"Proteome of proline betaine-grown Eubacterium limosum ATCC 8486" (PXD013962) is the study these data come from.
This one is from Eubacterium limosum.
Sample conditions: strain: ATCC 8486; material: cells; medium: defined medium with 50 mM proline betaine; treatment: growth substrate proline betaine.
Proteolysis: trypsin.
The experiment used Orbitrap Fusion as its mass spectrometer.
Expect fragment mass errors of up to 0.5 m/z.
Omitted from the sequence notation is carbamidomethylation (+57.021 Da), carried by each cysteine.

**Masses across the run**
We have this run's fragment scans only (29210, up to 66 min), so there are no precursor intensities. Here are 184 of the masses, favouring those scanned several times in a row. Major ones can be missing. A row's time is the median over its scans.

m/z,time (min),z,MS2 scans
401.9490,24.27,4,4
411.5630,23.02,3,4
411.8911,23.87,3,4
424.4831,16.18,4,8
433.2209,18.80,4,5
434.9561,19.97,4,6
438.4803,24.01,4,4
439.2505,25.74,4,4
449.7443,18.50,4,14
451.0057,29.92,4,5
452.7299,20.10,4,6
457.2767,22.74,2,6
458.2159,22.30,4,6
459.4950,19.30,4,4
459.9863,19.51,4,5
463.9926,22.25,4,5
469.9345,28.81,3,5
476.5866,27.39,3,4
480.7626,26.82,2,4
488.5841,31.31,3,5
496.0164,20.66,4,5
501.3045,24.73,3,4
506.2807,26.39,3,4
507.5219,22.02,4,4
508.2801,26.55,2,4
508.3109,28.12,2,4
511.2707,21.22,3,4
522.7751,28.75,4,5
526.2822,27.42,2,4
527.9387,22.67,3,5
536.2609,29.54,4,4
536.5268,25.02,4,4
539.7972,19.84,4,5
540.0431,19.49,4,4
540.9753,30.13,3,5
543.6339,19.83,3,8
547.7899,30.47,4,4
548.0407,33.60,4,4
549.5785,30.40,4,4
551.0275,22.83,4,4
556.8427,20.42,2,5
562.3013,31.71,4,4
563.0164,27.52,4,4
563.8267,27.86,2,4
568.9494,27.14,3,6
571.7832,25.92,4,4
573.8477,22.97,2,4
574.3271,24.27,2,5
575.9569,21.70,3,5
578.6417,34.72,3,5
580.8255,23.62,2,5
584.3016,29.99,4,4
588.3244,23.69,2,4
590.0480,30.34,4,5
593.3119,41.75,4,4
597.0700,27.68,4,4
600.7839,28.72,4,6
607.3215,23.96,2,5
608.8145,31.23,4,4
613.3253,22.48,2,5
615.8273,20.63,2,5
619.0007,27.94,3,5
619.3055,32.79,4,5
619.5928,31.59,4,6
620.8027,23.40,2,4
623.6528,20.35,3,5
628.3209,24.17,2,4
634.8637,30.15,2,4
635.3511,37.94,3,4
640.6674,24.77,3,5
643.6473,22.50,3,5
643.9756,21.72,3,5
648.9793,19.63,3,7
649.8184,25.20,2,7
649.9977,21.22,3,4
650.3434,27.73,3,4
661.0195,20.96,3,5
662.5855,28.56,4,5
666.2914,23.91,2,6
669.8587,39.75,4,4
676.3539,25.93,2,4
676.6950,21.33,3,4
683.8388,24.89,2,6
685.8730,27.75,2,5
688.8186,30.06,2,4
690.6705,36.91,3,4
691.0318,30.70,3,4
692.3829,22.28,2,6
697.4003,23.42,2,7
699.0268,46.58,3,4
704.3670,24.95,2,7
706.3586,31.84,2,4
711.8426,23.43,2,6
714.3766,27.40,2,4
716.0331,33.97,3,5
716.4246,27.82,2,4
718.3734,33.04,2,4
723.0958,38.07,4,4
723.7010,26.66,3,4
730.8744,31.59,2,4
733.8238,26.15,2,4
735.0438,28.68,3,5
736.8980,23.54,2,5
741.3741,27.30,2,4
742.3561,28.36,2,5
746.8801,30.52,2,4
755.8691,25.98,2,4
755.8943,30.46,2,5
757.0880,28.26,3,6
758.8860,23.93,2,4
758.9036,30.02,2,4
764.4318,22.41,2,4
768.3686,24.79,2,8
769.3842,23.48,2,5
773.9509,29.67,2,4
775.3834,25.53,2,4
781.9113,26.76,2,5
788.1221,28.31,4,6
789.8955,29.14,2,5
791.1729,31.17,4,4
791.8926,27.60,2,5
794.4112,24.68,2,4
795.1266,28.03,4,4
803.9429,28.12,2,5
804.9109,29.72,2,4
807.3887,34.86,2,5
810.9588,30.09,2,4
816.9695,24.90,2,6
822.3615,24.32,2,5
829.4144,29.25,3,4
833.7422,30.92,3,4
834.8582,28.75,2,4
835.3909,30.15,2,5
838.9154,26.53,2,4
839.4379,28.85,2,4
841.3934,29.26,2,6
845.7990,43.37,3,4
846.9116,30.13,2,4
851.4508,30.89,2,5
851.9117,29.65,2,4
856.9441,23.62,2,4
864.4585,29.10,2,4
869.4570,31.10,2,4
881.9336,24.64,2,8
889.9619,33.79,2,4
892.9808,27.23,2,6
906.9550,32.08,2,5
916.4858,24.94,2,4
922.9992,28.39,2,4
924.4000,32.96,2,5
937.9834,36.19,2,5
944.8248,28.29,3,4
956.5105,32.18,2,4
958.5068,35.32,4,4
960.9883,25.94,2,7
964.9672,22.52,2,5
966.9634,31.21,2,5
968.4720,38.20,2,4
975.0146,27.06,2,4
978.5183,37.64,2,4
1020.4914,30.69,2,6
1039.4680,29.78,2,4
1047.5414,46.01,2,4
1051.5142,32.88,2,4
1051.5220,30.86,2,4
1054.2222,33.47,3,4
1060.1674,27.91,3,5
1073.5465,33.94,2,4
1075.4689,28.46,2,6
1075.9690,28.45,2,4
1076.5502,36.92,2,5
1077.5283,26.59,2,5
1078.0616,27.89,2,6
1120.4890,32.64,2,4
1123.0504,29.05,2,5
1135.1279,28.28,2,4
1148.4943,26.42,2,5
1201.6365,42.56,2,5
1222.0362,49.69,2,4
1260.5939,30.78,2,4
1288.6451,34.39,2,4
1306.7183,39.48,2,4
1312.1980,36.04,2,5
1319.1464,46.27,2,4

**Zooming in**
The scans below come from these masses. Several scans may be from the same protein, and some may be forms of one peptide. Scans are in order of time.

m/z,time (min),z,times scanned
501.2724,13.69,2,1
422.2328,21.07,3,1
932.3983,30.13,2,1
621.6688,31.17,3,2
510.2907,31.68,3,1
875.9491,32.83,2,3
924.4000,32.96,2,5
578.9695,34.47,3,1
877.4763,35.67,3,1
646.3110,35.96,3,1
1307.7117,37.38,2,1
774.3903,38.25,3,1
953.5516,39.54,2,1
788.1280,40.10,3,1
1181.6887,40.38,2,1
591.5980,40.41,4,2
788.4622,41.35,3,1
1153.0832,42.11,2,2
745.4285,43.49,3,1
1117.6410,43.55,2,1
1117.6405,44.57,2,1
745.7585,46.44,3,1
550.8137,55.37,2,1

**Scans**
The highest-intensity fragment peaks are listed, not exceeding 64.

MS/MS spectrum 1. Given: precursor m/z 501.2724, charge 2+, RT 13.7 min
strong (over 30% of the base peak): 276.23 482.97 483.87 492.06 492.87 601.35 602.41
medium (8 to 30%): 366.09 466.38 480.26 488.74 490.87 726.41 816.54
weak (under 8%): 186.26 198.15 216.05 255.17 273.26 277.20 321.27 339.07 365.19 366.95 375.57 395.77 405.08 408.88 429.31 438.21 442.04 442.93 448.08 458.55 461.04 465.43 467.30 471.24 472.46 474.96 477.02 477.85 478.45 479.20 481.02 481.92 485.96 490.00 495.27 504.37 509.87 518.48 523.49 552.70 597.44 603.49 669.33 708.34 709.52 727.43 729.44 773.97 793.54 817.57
Peak labels:
601.35 y(5)
492.06 precursor-H2O(2+)
276.23 y(2)
602.41 y(5) 13C
726.41 b(7)
480.26 b(5)-H2O
816.54 y(7)
273.26 b(3)
727.43 b(7) 13C
729.44 y(6)
504.37 y(4)
186.26 b(2)
597.44 b(6)
708.34 b(7)-H2O
255.17 b(3)-H2O
Rank 1: ANSKPVETR
Est. probability: 99%

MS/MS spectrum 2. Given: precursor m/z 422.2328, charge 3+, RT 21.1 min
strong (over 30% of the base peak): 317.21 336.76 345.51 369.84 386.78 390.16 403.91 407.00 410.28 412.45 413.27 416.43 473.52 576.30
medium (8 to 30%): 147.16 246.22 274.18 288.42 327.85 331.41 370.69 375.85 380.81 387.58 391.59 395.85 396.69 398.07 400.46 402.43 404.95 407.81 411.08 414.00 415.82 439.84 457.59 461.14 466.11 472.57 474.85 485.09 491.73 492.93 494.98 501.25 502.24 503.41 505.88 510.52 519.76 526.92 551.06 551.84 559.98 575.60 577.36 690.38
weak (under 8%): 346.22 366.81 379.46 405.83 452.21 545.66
Peak labels:
345.51 b(6)(2+) or y(6)(2+)
317.21 y(3)
576.30 y(5) or y(10)(2+)
559.98 b(10)(2+)
510.52 b(9)(2+)
474.85 b(8)(2+)
147.16 y(1)
690.38 y(6)
246.22 y(2)
Rank 1: LRGTFNCVAVK
Est. probability: 99%

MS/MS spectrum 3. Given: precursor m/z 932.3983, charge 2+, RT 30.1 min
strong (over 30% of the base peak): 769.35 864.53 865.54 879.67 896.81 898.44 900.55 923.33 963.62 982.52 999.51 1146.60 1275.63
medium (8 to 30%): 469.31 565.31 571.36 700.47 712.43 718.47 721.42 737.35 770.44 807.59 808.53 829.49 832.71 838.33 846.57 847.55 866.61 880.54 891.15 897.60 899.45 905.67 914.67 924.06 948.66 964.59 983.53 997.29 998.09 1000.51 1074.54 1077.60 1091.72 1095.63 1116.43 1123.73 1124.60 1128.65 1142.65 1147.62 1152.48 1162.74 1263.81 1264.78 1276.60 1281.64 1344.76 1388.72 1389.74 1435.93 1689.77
Peak labels:
999.51 y(8)
769.35 y(6)
1146.60 y(9)
923.33 precursor-H2O(2+)
982.52 y(8)-NH3
898.44 y(7)
1275.63 y(10)
1147.62 y(9) 13C
1000.51 y(8) 13C
983.53 y(8)-NH3 13C
700.47 b(7)-H2O
1388.72 y(11)
1095.63 b(10)
847.55 b(8)-H2O
1077.60 b(10)-H2O
565.31 y(4)
899.45 y(7) 13C
1689.77 b(15)
770.44 y(6) 13C
718.47 b(7)
571.36 b(6)-H2O
1276.60 y(10) 13C
1389.74 y(11) 13C
1281.64 b(12)-H2O
1152.48 b(11)
712.43 y(5)
Rank 1: GMGTELEFTEGM(+15.99)QFDR
Est. probability: 99%

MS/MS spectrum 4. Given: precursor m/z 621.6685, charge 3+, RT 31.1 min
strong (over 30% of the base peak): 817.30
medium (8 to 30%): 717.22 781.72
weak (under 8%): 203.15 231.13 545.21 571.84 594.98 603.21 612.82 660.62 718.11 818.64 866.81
Peak labels:
817.30 y(14)(2+)
781.72 y(13)(2+)
717.22 y(12)(2+) or y(6)
660.62 y(11)(2+)
866.81 y(15)(2+)
203.15 a(2)
231.13 b(2)
603.21 y(10)(2+)
Rank 1: MVAELDNPYILITDKK
Est. probability: 90%

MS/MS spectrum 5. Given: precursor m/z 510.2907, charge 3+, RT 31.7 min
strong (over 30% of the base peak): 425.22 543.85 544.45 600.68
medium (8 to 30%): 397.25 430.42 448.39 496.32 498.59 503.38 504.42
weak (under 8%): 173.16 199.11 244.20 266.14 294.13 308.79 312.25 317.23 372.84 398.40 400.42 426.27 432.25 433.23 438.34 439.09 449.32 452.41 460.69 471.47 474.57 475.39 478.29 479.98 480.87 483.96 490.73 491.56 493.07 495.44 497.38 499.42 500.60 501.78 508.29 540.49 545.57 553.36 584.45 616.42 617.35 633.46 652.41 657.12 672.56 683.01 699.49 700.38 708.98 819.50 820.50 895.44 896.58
Peak labels:
543.85 y(11)(2+)
600.68 y(12)(2+)
425.22 b(4)-H2O
496.32 b(5)-H2O
448.39 b(9)-H2O(2+)
503.38 y(5)
430.42 y(8)(2+)
616.42 y(6)
426.27 b(4)-H2O 13C
432.25 y(4)
652.41 b(7)-H2O
657.12 y(13)(2+)
497.38 b(5)-H2O 13C
508.29 y(10)(2+)
317.23 y(3)
479.98 y(9)(2+)
617.35 y(6) 13C
312.25 b(3)-H2O
372.84 y(7)(2+)
308.79 y(6)(2+)
433.23 y(4) 13C
Rank 1: ESLIAGVDKLADAVK
Est. probability: 99%

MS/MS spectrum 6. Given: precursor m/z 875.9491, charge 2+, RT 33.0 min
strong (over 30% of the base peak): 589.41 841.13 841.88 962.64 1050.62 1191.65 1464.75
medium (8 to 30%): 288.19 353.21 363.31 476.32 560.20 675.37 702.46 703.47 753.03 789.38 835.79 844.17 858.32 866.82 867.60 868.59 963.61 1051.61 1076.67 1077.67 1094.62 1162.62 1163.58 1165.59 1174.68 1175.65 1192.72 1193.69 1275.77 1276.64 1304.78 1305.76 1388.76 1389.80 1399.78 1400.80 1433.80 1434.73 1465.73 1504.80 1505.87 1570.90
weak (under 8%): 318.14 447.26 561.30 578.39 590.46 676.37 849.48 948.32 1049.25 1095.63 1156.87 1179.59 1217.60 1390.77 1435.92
Peak labels:
1191.65 y(10)
962.64 y(8)
589.41 y(5)
1192.72 y(10) 13C
1076.67 y(9)
1304.78 y(11)
1174.68 y(10)-NH3
363.31 y(3)
702.46 y(6)
1077.67 y(9) 13C
963.61 y(8) 13C
1505.87 y(13) 13C
1388.76 b(12)
1433.80 y(12)
1504.80 y(13)
1305.76 y(11) 13C
675.37 b(6)
476.32 y(4)
1434.73 y(12) 13C
1389.80 b(12) 13C
866.82 precursor-H2O(2+)
1162.62 b(10)
703.47 y(6) 13C
560.20 b(5)
1163.58 b(10) 13C
1275.77 b(11)
1276.64 b(11) 13C
789.38 b(7)
753.03 y(13)(2+)
1175.65 y(10)-NH3 13C
590.46 y(5) 13C
676.37 b(6) 13C
318.14 b(3)
447.26 b(4)
Rank 1: M(+15.99)VAELDNPYILITDK
Est. probability: 99%

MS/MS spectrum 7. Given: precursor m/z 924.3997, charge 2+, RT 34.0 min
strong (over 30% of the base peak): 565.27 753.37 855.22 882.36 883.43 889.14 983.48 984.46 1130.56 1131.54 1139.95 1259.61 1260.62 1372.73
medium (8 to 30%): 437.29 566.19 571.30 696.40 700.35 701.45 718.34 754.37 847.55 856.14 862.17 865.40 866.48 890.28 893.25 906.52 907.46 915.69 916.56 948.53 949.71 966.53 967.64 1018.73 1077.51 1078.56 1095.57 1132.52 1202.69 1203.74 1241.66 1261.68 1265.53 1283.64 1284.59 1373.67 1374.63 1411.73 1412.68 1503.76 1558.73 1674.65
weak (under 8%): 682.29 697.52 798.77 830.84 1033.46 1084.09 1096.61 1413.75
Compared with scan 3, this peptide measures about 16.00 Da lighter. The peaks in common include that scan's b(7), b(10) and y(4). Moved by the same mass: scan 3's y(5) to 696.40, y(6) to 753.37, y(7) to 882.36, y(8) to 983.48, y(9) to 1130.56.
Peak labels:
753.37 y(6)
1130.56 y(9)
983.48 y(8)
1259.61 y(10)
882.36 y(7)
1260.62 y(10) 13C
1131.54 y(9) 13C
1372.73 y(11)
984.46 y(8) 13C
565.27 y(4)
883.43 y(7) 13C
1095.57 b(10)
754.37 y(6) 13C
915.69 precursor-H2O(2+)
1283.64 b(12)
700.35 b(7)-H2O
437.29 y(3)
1373.67 y(11) 13C
865.40 b(8)
1077.51 b(10)-H2O
571.30 b(6)-H2O
718.34 b(7)
696.40 y(5)
1265.53 b(12)-H2O
1078.56 b(10)-H2O 13C
1411.73 b(13)
948.53 b(9)-H2O
1412.68 b(13) 13C
1284.59 b(12) 13C
1558.73 b(14)
949.71 b(9)-H2O 13C
866.48 b(8) 13C
566.19 y(4) 13C
966.53 b(9)
701.45 b(7)-H2O 13C
1241.66 y(10)-H2O
830.84 y(14)(2+)
697.52 y(5) 13C
1096.61 b(10) 13C
Rank 1: GMGTELEFTEGMQFDR
Est. probability: 99%

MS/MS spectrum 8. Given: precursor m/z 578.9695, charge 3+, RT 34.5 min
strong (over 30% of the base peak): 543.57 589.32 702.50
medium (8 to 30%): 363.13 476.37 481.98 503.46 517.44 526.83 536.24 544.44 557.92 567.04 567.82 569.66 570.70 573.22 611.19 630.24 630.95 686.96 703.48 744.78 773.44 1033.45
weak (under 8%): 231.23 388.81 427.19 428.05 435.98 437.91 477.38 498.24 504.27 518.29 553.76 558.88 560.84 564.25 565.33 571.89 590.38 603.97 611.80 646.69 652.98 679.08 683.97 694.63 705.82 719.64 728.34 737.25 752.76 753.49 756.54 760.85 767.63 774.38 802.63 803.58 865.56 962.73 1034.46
Compared with scan 6, the neutral mass is about 16.00 Da lighter. Shared peaks include that scan's y(3), y(4), y(5), y(6) and y(8). Moved by the same mass: scan 6's b(7) to 773.44.
Peak labels:
589.32 y(5)
702.50 y(6)
481.98 y(8)(2+)
517.44 b(9)(2+)
573.22 precursor-H2O(3+)
703.48 y(6) 13C
476.37 y(4)
1033.45 b(9)
686.96 b(12)(2+)
630.24 b(11)(2+)
773.44 b(7)
363.13 y(3)
590.38 y(5) 13C
774.38 b(7) 13C
1034.46 b(9) 13C
477.38 y(4) 13C
652.98 y(11)(2+)
962.73 y(8)
865.56 y(7)
231.23 b(2)
802.63 y(14)(2+)
Rank 1: MVAELDNPYILITDK
Est. probability: 99%

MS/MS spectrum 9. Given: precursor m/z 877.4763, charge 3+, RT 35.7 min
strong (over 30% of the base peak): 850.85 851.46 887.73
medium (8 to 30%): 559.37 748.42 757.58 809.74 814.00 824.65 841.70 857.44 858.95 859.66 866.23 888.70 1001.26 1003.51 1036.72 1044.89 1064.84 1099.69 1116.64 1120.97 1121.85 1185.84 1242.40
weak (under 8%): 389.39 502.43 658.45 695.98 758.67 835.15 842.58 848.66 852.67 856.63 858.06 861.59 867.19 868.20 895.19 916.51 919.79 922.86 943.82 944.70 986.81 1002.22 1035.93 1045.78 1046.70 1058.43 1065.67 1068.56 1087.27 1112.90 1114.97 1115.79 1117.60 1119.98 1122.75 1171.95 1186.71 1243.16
Peak labels:
887.73 b(8)
1120.97 b(22)(2+)
888.70 b(8) 13C
1099.69 y(10)-NH3
1116.64 y(10)
1185.84 b(23)(2+)
757.58 b(15)(2+)
814.00 b(16)(2+)
1242.40 b(24)(2+) or y(24)-H2O(2+)
1064.84 b(21)(2+)
1003.51 y(9)
857.44 b(17)(2+)
748.42 b(15)-H2O(2+)
559.37 y(5)
916.51 y(8)
389.39 y(3)
1117.60 y(10) 13C
658.45 y(6)
Rank 1: KAM(+15.99)LQDIAALTGGQVISEEVGLELK via the M+1 peak
Est. probability: 90%

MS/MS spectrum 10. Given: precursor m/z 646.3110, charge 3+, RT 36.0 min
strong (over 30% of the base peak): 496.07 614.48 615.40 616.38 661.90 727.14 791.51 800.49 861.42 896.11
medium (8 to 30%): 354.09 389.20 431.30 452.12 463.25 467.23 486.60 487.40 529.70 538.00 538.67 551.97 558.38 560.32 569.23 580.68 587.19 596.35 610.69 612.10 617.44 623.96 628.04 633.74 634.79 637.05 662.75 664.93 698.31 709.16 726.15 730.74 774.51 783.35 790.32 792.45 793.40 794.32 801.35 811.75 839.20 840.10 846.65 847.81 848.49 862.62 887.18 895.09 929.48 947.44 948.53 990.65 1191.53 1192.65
Peak labels:
615.40 y(6)
896.11 b(16)(2+)
496.07 y(9)(2+)
861.42 y(8)
616.38 y(6) 13C
614.48 b(5)
727.14 y(13)(2+)
800.49 b(7)
661.90 b(11)(2+)
569.23 y(10)(2+)
862.62 y(8) 13C
947.44 b(8)
846.65 b(15)(2+)
431.30 y(8)(2+)
538.67 b(9)(2+)
990.65 y(9)
801.35 b(7) 13C
783.35 y(14)(2+)
467.23 b(4)-H2O
790.32 b(14)(2+)
929.48 b(8)-H2O
558.38 y(5)
1191.53 b(10)
948.53 b(8) 13C
Rank 1: EIELEDAFEN(+0.98)MGAQLVK
Est. probability: 98%

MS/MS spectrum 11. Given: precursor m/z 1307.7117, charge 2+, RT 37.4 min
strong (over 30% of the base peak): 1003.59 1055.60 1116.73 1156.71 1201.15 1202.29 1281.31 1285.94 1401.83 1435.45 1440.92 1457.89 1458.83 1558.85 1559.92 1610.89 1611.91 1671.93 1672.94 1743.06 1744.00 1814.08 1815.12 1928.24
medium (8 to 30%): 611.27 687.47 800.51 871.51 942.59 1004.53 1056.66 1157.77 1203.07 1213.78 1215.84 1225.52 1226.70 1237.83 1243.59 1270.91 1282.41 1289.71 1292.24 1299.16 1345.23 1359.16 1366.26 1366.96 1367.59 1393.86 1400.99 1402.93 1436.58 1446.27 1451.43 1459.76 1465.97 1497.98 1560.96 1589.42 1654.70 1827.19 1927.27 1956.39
Peak labels:
1558.85 y(15)
1457.89 y(14)
1559.92 y(15) 13C
1055.60 b(10)
1671.93 y(16)
1814.08 y(18)
1003.59 y(9)
1458.83 y(14) 13C
1815.12 y(18) 13C
1156.71 b(11)
1743.06 y(17)
1672.94 y(16) 13C
1744.00 y(17) 13C
1610.89 b(16)
1116.73 y(10)
1928.24 y(19) 13C
1004.53 y(9) 13C
687.47 b(6)
1213.78 b(12)
1215.84 y(11)
1497.98 b(15)
942.59 b(9)
1157.77 b(11) 13C
1927.27 y(19)
1056.66 b(10) 13C
871.51 b(8)
800.51 b(7)
Rank 1: KAMLQDIAALTGGQVISEEVGLELK via the M+1 peak
Est. probability: 99%

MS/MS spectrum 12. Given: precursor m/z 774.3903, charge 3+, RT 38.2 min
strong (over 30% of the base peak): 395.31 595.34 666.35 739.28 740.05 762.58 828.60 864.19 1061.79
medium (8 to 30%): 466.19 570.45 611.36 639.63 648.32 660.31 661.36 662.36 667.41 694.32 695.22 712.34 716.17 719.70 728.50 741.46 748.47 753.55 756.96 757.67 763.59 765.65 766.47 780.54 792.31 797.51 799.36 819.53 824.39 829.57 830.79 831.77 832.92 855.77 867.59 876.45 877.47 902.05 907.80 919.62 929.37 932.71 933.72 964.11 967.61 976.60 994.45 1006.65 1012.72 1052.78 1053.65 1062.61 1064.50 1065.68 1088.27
Peak labels:
864.19 b(18)(2+)
595.34 y(5)
828.60 b(17)(2+)
1061.79 y(21)(2+)
666.35 y(6)
395.31 y(3)
466.19 y(4)
570.45 b(6)
964.11 b(20)(2+)
667.41 y(6) 13C
976.60 y(19)(2+)
876.45 y(17)(2+)
799.36 b(9)
728.50 b(8)
832.92 y(16)(2+)
1088.27 b(22)(2+)
1064.50 y(10)
1065.68 y(10) 13C
797.51 y(15)(2+)
Rank 1: AQVASISAADTEIGDLIAEAM(+15.99)TK
Est. probability: 99%

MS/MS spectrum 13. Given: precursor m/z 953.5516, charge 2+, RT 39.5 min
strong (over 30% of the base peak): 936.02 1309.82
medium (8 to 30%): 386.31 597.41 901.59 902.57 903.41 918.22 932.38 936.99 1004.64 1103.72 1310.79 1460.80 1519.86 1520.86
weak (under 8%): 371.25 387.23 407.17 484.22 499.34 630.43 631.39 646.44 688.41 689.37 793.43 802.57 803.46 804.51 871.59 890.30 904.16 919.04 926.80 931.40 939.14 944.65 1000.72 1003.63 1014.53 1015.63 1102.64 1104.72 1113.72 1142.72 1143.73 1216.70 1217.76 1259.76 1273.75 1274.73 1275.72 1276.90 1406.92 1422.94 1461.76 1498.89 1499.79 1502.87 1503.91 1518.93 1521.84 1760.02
Peak labels:
1309.82 y(12)
1310.79 y(12) 13C
386.31 y(4)-NH3
597.41 b(5)
944.65 precursor-H2O(2+)
1422.94 y(13)
1518.93 y(14)-NH3
1276.90 b(11)
1000.72 y(9)
484.22 b(4)
1259.76 b(11)-NH3
1760.02 b(16)
630.43 y(6)
387.23 y(4)-NH3 13C
871.59 y(8)
793.43 b(7)
1113.72 y(10)
371.25 b(3)
Rank 1: IQELLPVLEQIVQQGAK
Est. probability: 99%

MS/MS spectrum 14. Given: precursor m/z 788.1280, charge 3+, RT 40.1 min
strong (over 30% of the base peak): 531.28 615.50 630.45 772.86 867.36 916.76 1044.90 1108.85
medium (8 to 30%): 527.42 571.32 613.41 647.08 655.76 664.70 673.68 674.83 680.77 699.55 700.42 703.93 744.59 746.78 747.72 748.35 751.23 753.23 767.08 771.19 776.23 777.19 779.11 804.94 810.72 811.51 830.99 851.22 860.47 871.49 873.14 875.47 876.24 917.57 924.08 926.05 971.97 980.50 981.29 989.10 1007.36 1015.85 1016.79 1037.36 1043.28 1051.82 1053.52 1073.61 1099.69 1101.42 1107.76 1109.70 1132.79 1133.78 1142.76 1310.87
Relative to scan 13, the neutral mass is about 456.27 Da heavier. Shared peaks include that scan's y(6) and y(8). Shifted by that mass: that scan's b(5) to 1053.52 (b(9) here).
Peak labels:
1108.85 b(20)(2+)
1044.90 b(18)(2+)
916.76 b(16)(2+)
867.36 b(15)(2+)
531.28 y(5)
630.45 y(6)
746.78 b(13)(2+)
1053.52 b(9)
980.50 b(17)(2+)
810.72 b(14)(2+)
871.49 y(8)
527.42 b(9)(2+)
Rank 1: KITNIQELLPVLEQIVQQGAK
Est. probability: 90%

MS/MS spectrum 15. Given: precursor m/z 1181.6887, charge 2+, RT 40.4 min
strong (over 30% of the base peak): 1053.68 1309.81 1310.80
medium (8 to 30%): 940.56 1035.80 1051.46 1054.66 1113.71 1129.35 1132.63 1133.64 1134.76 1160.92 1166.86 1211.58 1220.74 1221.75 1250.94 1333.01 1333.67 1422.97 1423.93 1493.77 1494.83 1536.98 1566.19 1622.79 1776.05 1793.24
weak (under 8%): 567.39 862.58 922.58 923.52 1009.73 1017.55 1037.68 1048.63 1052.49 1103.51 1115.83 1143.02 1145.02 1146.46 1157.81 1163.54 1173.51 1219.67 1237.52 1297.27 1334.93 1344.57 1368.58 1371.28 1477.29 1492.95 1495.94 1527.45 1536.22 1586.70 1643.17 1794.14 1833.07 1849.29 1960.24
Compared with scan 13, the neutral mass is about 456.27 Da heavier. Recurring here: that scan's y(10), y(12) and y(13). Shifted by that mass: scan 13's b(4) to 940.56 (b(8) here), b(5) to 1053.68 (b(9) here).
Peak labels:
1309.81 y(12)
1310.80 y(12) 13C
1053.68 b(9)
1132.63 b(10)-H2O
1422.97 y(13)
1133.64 b(10)-H2O 13C
940.56 b(8)
1423.93 y(13) 13C
1054.66 b(9) 13C
1035.80 b(9)-H2O or b(18)-H2O(2+)
1113.71 y(10)
1776.05 y(16)-NH3
1793.24 y(16)
922.58 b(8)-H2O
1334.93 a(12)
1794.14 y(16) 13C
1960.24 b(17)
Rank 1: KITNIQELLPVLEQIVQQGAK
Est. probability: 90%

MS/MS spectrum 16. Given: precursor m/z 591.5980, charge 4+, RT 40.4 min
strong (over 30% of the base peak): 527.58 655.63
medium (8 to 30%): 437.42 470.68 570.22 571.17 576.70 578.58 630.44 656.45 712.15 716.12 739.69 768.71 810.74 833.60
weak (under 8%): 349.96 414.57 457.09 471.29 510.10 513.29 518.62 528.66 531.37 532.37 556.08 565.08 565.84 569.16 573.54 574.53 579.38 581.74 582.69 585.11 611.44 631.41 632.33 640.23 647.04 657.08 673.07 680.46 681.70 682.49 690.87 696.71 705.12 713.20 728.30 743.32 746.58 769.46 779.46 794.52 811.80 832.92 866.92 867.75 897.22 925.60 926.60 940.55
Peak labels:
655.63 y(12)(2+)
527.58 b(9)(2+)
630.44 y(6)
712.15 y(13)(2+)
570.22 b(5)
810.74 b(14)(2+)
768.71 y(14)(2+)
531.37 y(5)
940.55 b(8)
631.41 y(6) 13C
532.37 y(5) 13C
Rank 1: KITNIQELLPVLEQIVQQGAK via the M+1 peak
Est. probability: 99%

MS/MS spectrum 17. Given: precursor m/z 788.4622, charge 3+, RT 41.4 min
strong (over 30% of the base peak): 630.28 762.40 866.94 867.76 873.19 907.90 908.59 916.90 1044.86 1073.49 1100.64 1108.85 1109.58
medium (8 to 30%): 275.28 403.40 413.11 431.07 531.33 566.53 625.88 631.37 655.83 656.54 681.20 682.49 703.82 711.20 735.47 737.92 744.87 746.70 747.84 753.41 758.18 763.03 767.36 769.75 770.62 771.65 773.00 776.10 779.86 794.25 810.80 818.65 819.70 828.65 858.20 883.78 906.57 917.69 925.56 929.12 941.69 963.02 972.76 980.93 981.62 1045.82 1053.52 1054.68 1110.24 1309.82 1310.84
Against scan 14, the neutral mass is about 1.00 Da heavier. Recurring here: that scan's b(15)(2+), b(16)(2+), b(18)(2+), y(5) and y(6).
Peak labels:
1044.86 b(18)(2+)
916.90 b(16)(2+)
867.76 b(15)(2+)
1073.49 b(19)(2+)
630.28 y(6)
1109.58 b(20)(2+)
531.33 y(5)
655.83 y(12)(2+)
403.40 y(4)
275.28 y(3)
1309.82 y(12)
682.49 b(12)(2+) or b(6)-NH3
941.69 b(8)
828.65 b(7)
1310.84 y(12) 13C
625.88 b(11)(2+)
Rank 1: KITN(+0.98)IQELLPVLEQIVQQGAK
Est. probability: 50%
Other possibilities: KITNIQELLPVLEQIVQQGAK via the M+1 peak [20%]; KITNIQ(+0.98)ELLPVLEQIVQQGAK [15%]
A deamidated peptide is hard to tell from a heavier isotope of the unmodified one.

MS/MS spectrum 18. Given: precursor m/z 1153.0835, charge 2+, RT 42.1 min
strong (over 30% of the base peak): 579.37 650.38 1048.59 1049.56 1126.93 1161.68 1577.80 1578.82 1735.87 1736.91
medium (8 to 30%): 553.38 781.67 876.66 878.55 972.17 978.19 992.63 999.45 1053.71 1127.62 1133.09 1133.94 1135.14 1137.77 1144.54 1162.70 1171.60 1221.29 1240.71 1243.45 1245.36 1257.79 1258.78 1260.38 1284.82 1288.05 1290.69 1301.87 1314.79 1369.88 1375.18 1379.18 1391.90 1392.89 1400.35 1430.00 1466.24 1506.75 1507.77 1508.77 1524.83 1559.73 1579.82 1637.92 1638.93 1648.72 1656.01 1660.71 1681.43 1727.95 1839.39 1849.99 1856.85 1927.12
Against scan 12, this peptide measures about 16.00 Da lighter. Shifted by that mass, divided by the ion's charge: scan 12's y(5) to 579.37, y(6) to 650.38, y(10) to 1048.59, y(21)(2+) to 1053.71.
Peak labels:
1048.59 y(10)
1736.91 y(17) 13C
1735.87 y(17)
650.38 y(6)
1577.80 y(15)
579.37 y(5)
1049.56 y(10) 13C
1161.68 y(11)
1240.71 b(13)-NH3
1314.79 b(14)
1162.70 y(11) 13C
1506.75 y(14)
1927.12 b(20)
1290.69 y(12)
1391.90 y(13)
1638.93 b(17)-H2O 13C
1257.79 b(13)
1053.71 y(21)(2+)
1637.92 b(17)-H2O
1127.62 b(12)-NH3
1656.01 b(17)
553.38 b(6)-NH3
1524.83 b(16)-H2O
1648.72 y(16)
1258.78 b(13) 13C
876.66 y(8)
Rank 1: AQVASISAADTEIGDLIAEAMTK
Est. probability: 99%

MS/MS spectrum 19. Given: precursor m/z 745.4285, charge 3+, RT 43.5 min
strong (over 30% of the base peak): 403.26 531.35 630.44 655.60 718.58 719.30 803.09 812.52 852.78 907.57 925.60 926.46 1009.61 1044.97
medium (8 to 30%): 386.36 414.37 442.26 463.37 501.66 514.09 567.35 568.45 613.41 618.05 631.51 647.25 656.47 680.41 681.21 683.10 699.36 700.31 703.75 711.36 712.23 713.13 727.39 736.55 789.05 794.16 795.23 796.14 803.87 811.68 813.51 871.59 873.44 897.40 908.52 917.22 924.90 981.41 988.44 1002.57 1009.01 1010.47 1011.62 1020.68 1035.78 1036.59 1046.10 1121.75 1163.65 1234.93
Against scan 14, this peptide measures about 128.10 Da lighter. Recurring here: that scan's y(5), y(6) and y(8). Moved by the same mass, divided by the ion's charge: that scan's b(9) to 925.60 (b(8) here), b(15)(2+) to 803.09 (b(14)(2+) here), b(16)(2+) to 852.78 (b(15)(2+) here), b(20)(2+) to 1044.97 (b(19)(2+) here).
Peak labels:
803.09 b(14)(2+)
925.60 b(8)
630.44 y(6)
1044.97 b(19)(2+)
852.78 b(15)(2+)
531.35 y(5)
655.60 y(12)(2+)
812.52 b(7)
403.26 y(4)
926.46 b(8) 13C
907.57 b(8)-H2O or b(16)-H2O(2+)
897.40 y(16)(2+)
794.16 b(14)-H2O(2+)
618.05 b(11)(2+)
631.51 y(6) 13C
1035.78 b(19)-H2O(2+)
712.23 y(13)(2+)
871.59 y(8)
1121.75 b(10)
813.51 b(7) 13C
699.36 b(6)
442.26 b(4)
613.41 y(6)-NH3
1234.93 b(11)
414.37 a(4)
Rank 1: ITNIQELLPVLEQIVQQGAK
Est. probability: 99%

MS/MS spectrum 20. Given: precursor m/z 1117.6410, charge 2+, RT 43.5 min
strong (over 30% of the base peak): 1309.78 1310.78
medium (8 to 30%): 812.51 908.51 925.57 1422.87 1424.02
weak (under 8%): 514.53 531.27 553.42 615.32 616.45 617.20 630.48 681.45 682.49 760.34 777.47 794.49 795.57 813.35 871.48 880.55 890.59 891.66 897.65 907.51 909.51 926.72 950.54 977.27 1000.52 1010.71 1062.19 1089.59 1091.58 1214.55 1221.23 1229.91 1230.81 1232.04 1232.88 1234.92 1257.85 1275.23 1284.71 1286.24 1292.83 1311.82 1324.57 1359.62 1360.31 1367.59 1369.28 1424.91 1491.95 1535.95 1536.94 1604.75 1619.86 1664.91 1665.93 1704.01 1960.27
Same neutral mass as scan 19, at another charge and at about the same time. Recurring here: scan 19's b(7), b(8), b(11), y(5), y(6) and y(8).
Peak labels:
1309.78 y(12)
1310.78 y(12) 13C
925.57 b(8)
908.51 b(8)-NH3
1422.87 y(13)
812.51 b(7)
1424.02 y(13) 13C
795.57 b(7)-NH3
1535.95 y(14)
1000.52 y(9)
907.51 b(8)-H2O
1704.01 b(15)
1664.91 y(15)
909.51 b(8)-NH3 13C
897.65 a(8)
1536.94 y(14) 13C
531.27 y(5)
926.72 b(8) 13C
1491.95 b(13)
794.49 b(7)-H2O
1234.92 b(11)
1665.93 y(15) 13C
682.49 b(6)-NH3
871.48 y(8)
630.48 y(6)
813.35 b(7) 13C
Rank 1: ITNIQELLPVLEQIVQQGAK
Est. probability: 99%

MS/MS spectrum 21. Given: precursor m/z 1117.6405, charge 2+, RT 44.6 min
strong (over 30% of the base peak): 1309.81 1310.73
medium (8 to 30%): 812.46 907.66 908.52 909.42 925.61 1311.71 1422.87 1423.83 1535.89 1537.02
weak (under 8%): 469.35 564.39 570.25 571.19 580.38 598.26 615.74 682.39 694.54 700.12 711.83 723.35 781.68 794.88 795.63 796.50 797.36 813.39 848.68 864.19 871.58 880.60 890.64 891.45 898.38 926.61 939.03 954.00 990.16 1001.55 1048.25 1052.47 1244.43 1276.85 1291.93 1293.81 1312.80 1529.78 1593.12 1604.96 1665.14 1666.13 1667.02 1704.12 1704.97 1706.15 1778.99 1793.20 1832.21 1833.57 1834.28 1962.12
Same precursor as scan 20. Recurring here: that scan's b(7), b(8), b(15), y(8), y(12), y(13), y(14) and y(15).
Peak labels:
1309.81 y(12)
1310.73 y(12) 13C
908.52 b(8)-NH3
1422.87 y(13)
925.61 b(8)
1423.83 y(13) 13C
909.42 b(8)-NH3 13C
812.46 b(7)
907.66 b(8)-H2O
1535.89 y(14)
1537.02 y(14) 13C
1666.13 y(15) 13C
926.61 b(8) 13C
1665.14 y(15)
1704.97 b(15) 13C
1704.12 b(15)
813.39 b(7) 13C
871.58 y(8)
1604.96 b(14)
682.39 b(6)-NH3
1291.93 y(12)-H2O
570.25 b(5)
1832.21 b(16)
1793.20 y(16)
Rank 1: ITNIQELLPVLEQIVQQGAK
Est. probability: 99%

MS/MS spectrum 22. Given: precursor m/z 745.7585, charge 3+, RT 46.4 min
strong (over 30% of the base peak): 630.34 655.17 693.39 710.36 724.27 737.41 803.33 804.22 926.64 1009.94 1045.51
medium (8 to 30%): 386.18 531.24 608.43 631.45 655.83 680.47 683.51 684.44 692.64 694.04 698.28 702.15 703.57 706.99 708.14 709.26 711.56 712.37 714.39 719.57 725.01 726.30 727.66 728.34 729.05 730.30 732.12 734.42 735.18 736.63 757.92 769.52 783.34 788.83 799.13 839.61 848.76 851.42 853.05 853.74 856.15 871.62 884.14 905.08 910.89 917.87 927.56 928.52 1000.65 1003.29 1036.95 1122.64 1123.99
Against scan 20, this peptide measures about 0.99 Da heavier. Shared peaks include that scan's y(5), y(6) and y(8).
Peak labels:
630.34 y(6)
655.17 y(12)(2+)
926.64 b(8)
803.33 b(14)(2+)
1045.51 b(19)(2+)
1009.94 b(18)(2+)
853.05 b(15)(2+)
927.56 b(8) 13C
531.24 y(5)
631.45 y(6) 13C
871.62 y(8)
1122.64 b(10)
386.18 y(4)-NH3
1000.65 y(9) or b(18)-H2O(2+)
Rank 1: ITN(+0.98)IQELLPVLEQIVQQGAK
Est. probability: 65%
Other possibilities: ITNIQ(+0.98)ELLPVLEQIVQQGAK [15%]; another sequence or form [20%]
Same sequence; the site is what is uncertain.

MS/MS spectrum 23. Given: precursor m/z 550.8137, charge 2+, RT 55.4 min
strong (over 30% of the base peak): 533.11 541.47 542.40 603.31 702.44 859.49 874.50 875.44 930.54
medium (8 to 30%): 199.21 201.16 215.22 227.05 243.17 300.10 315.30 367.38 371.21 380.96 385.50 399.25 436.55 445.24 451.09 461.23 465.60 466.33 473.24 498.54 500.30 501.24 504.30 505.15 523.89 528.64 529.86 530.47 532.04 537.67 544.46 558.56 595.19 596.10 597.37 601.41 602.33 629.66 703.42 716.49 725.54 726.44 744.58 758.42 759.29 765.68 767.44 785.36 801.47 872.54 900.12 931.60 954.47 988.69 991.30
Peak labels:
541.47 precursor-H2O(2+)
930.54 y(8)
702.44 y(6)
603.31 y(5)
597.37 b(6)
300.10 b(3)
801.47 y(7)
954.47 b(9)
703.42 y(6) 13C
243.17 y(2)-NH3
931.60 y(8) 13C
504.30 y(4)
399.25 b(4)
371.21 a(4) or y(3)-H2O
Rank 1: AVEVVVDELK
Est. probability: 99%

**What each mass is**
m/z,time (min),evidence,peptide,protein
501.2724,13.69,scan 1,ANSKPVETR,groEL
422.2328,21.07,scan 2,LRGTFNCVAVK,groEL
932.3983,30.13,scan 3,GMGTELEFTEGM(+15.99)QFDR,groEL
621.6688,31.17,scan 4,MVAELDNPYILITDKK,groEL
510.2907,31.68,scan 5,ESLIAGVDKLADAVK,groEL
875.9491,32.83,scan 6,M(+15.99)VAELDNPYILITDK,groEL
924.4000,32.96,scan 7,GMGTELEFTEGMQFDR,groEL
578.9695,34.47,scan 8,MVAELDNPYILITDK,groEL
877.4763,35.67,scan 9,KAM(+15.99)LQDIAALTGGQVISEEVGLELK via the M+1 peak,groEL
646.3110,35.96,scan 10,EIELEDAFEN(+0.98)MGAQLVK,groEL
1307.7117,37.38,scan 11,KAMLQDIAALTGGQVISEEVGLELK via the M+1 peak,groEL
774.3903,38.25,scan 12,AQVASISAADTEIGDLIAEAM(+15.99)TK,groEL
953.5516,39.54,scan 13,IQELLPVLEQIVQQGAK,groEL
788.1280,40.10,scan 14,KITNIQELLPVLEQIVQQGAK,groEL
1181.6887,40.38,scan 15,KITNIQELLPVLEQIVQQGAK,groEL
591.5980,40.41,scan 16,KITNIQELLPVLEQIVQQGAK via the M+1 peak,groEL
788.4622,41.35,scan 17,KITN(+0.98)IQELLPVLEQIVQQGAK (uncertain),groEL
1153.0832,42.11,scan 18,AQVASISAADTEIGDLIAEAMTK,groEL
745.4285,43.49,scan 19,ITNIQELLPVLEQIVQQGAK,groEL
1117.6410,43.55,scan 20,ITNIQELLPVLEQIVQQGAK,groEL
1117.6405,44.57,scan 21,ITNIQELLPVLEQIVQQGAK,groEL
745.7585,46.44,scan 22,ITN(+0.98)IQELLPVLEQIVQQGAK (uncertain),"groEL, if the peptide is right"
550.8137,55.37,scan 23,AVEVVVDELK,groEL

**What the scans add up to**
- Scans 1, 2, 3, 4, 5, 6, 7, 8, 9, 10, 11, 12, 13, 14, 15, 16, 17, 18, 19, 20, 21 and 23: 13 peptides of Chaperonin GroEL (groEL, A0AAC9W3R0). These scans cover residues 13-27, 58-74, 122-140, 144-166, 180-195, 209-244, 265-275 and 284-308 of its 542 residues. Scan 22 may belong here too.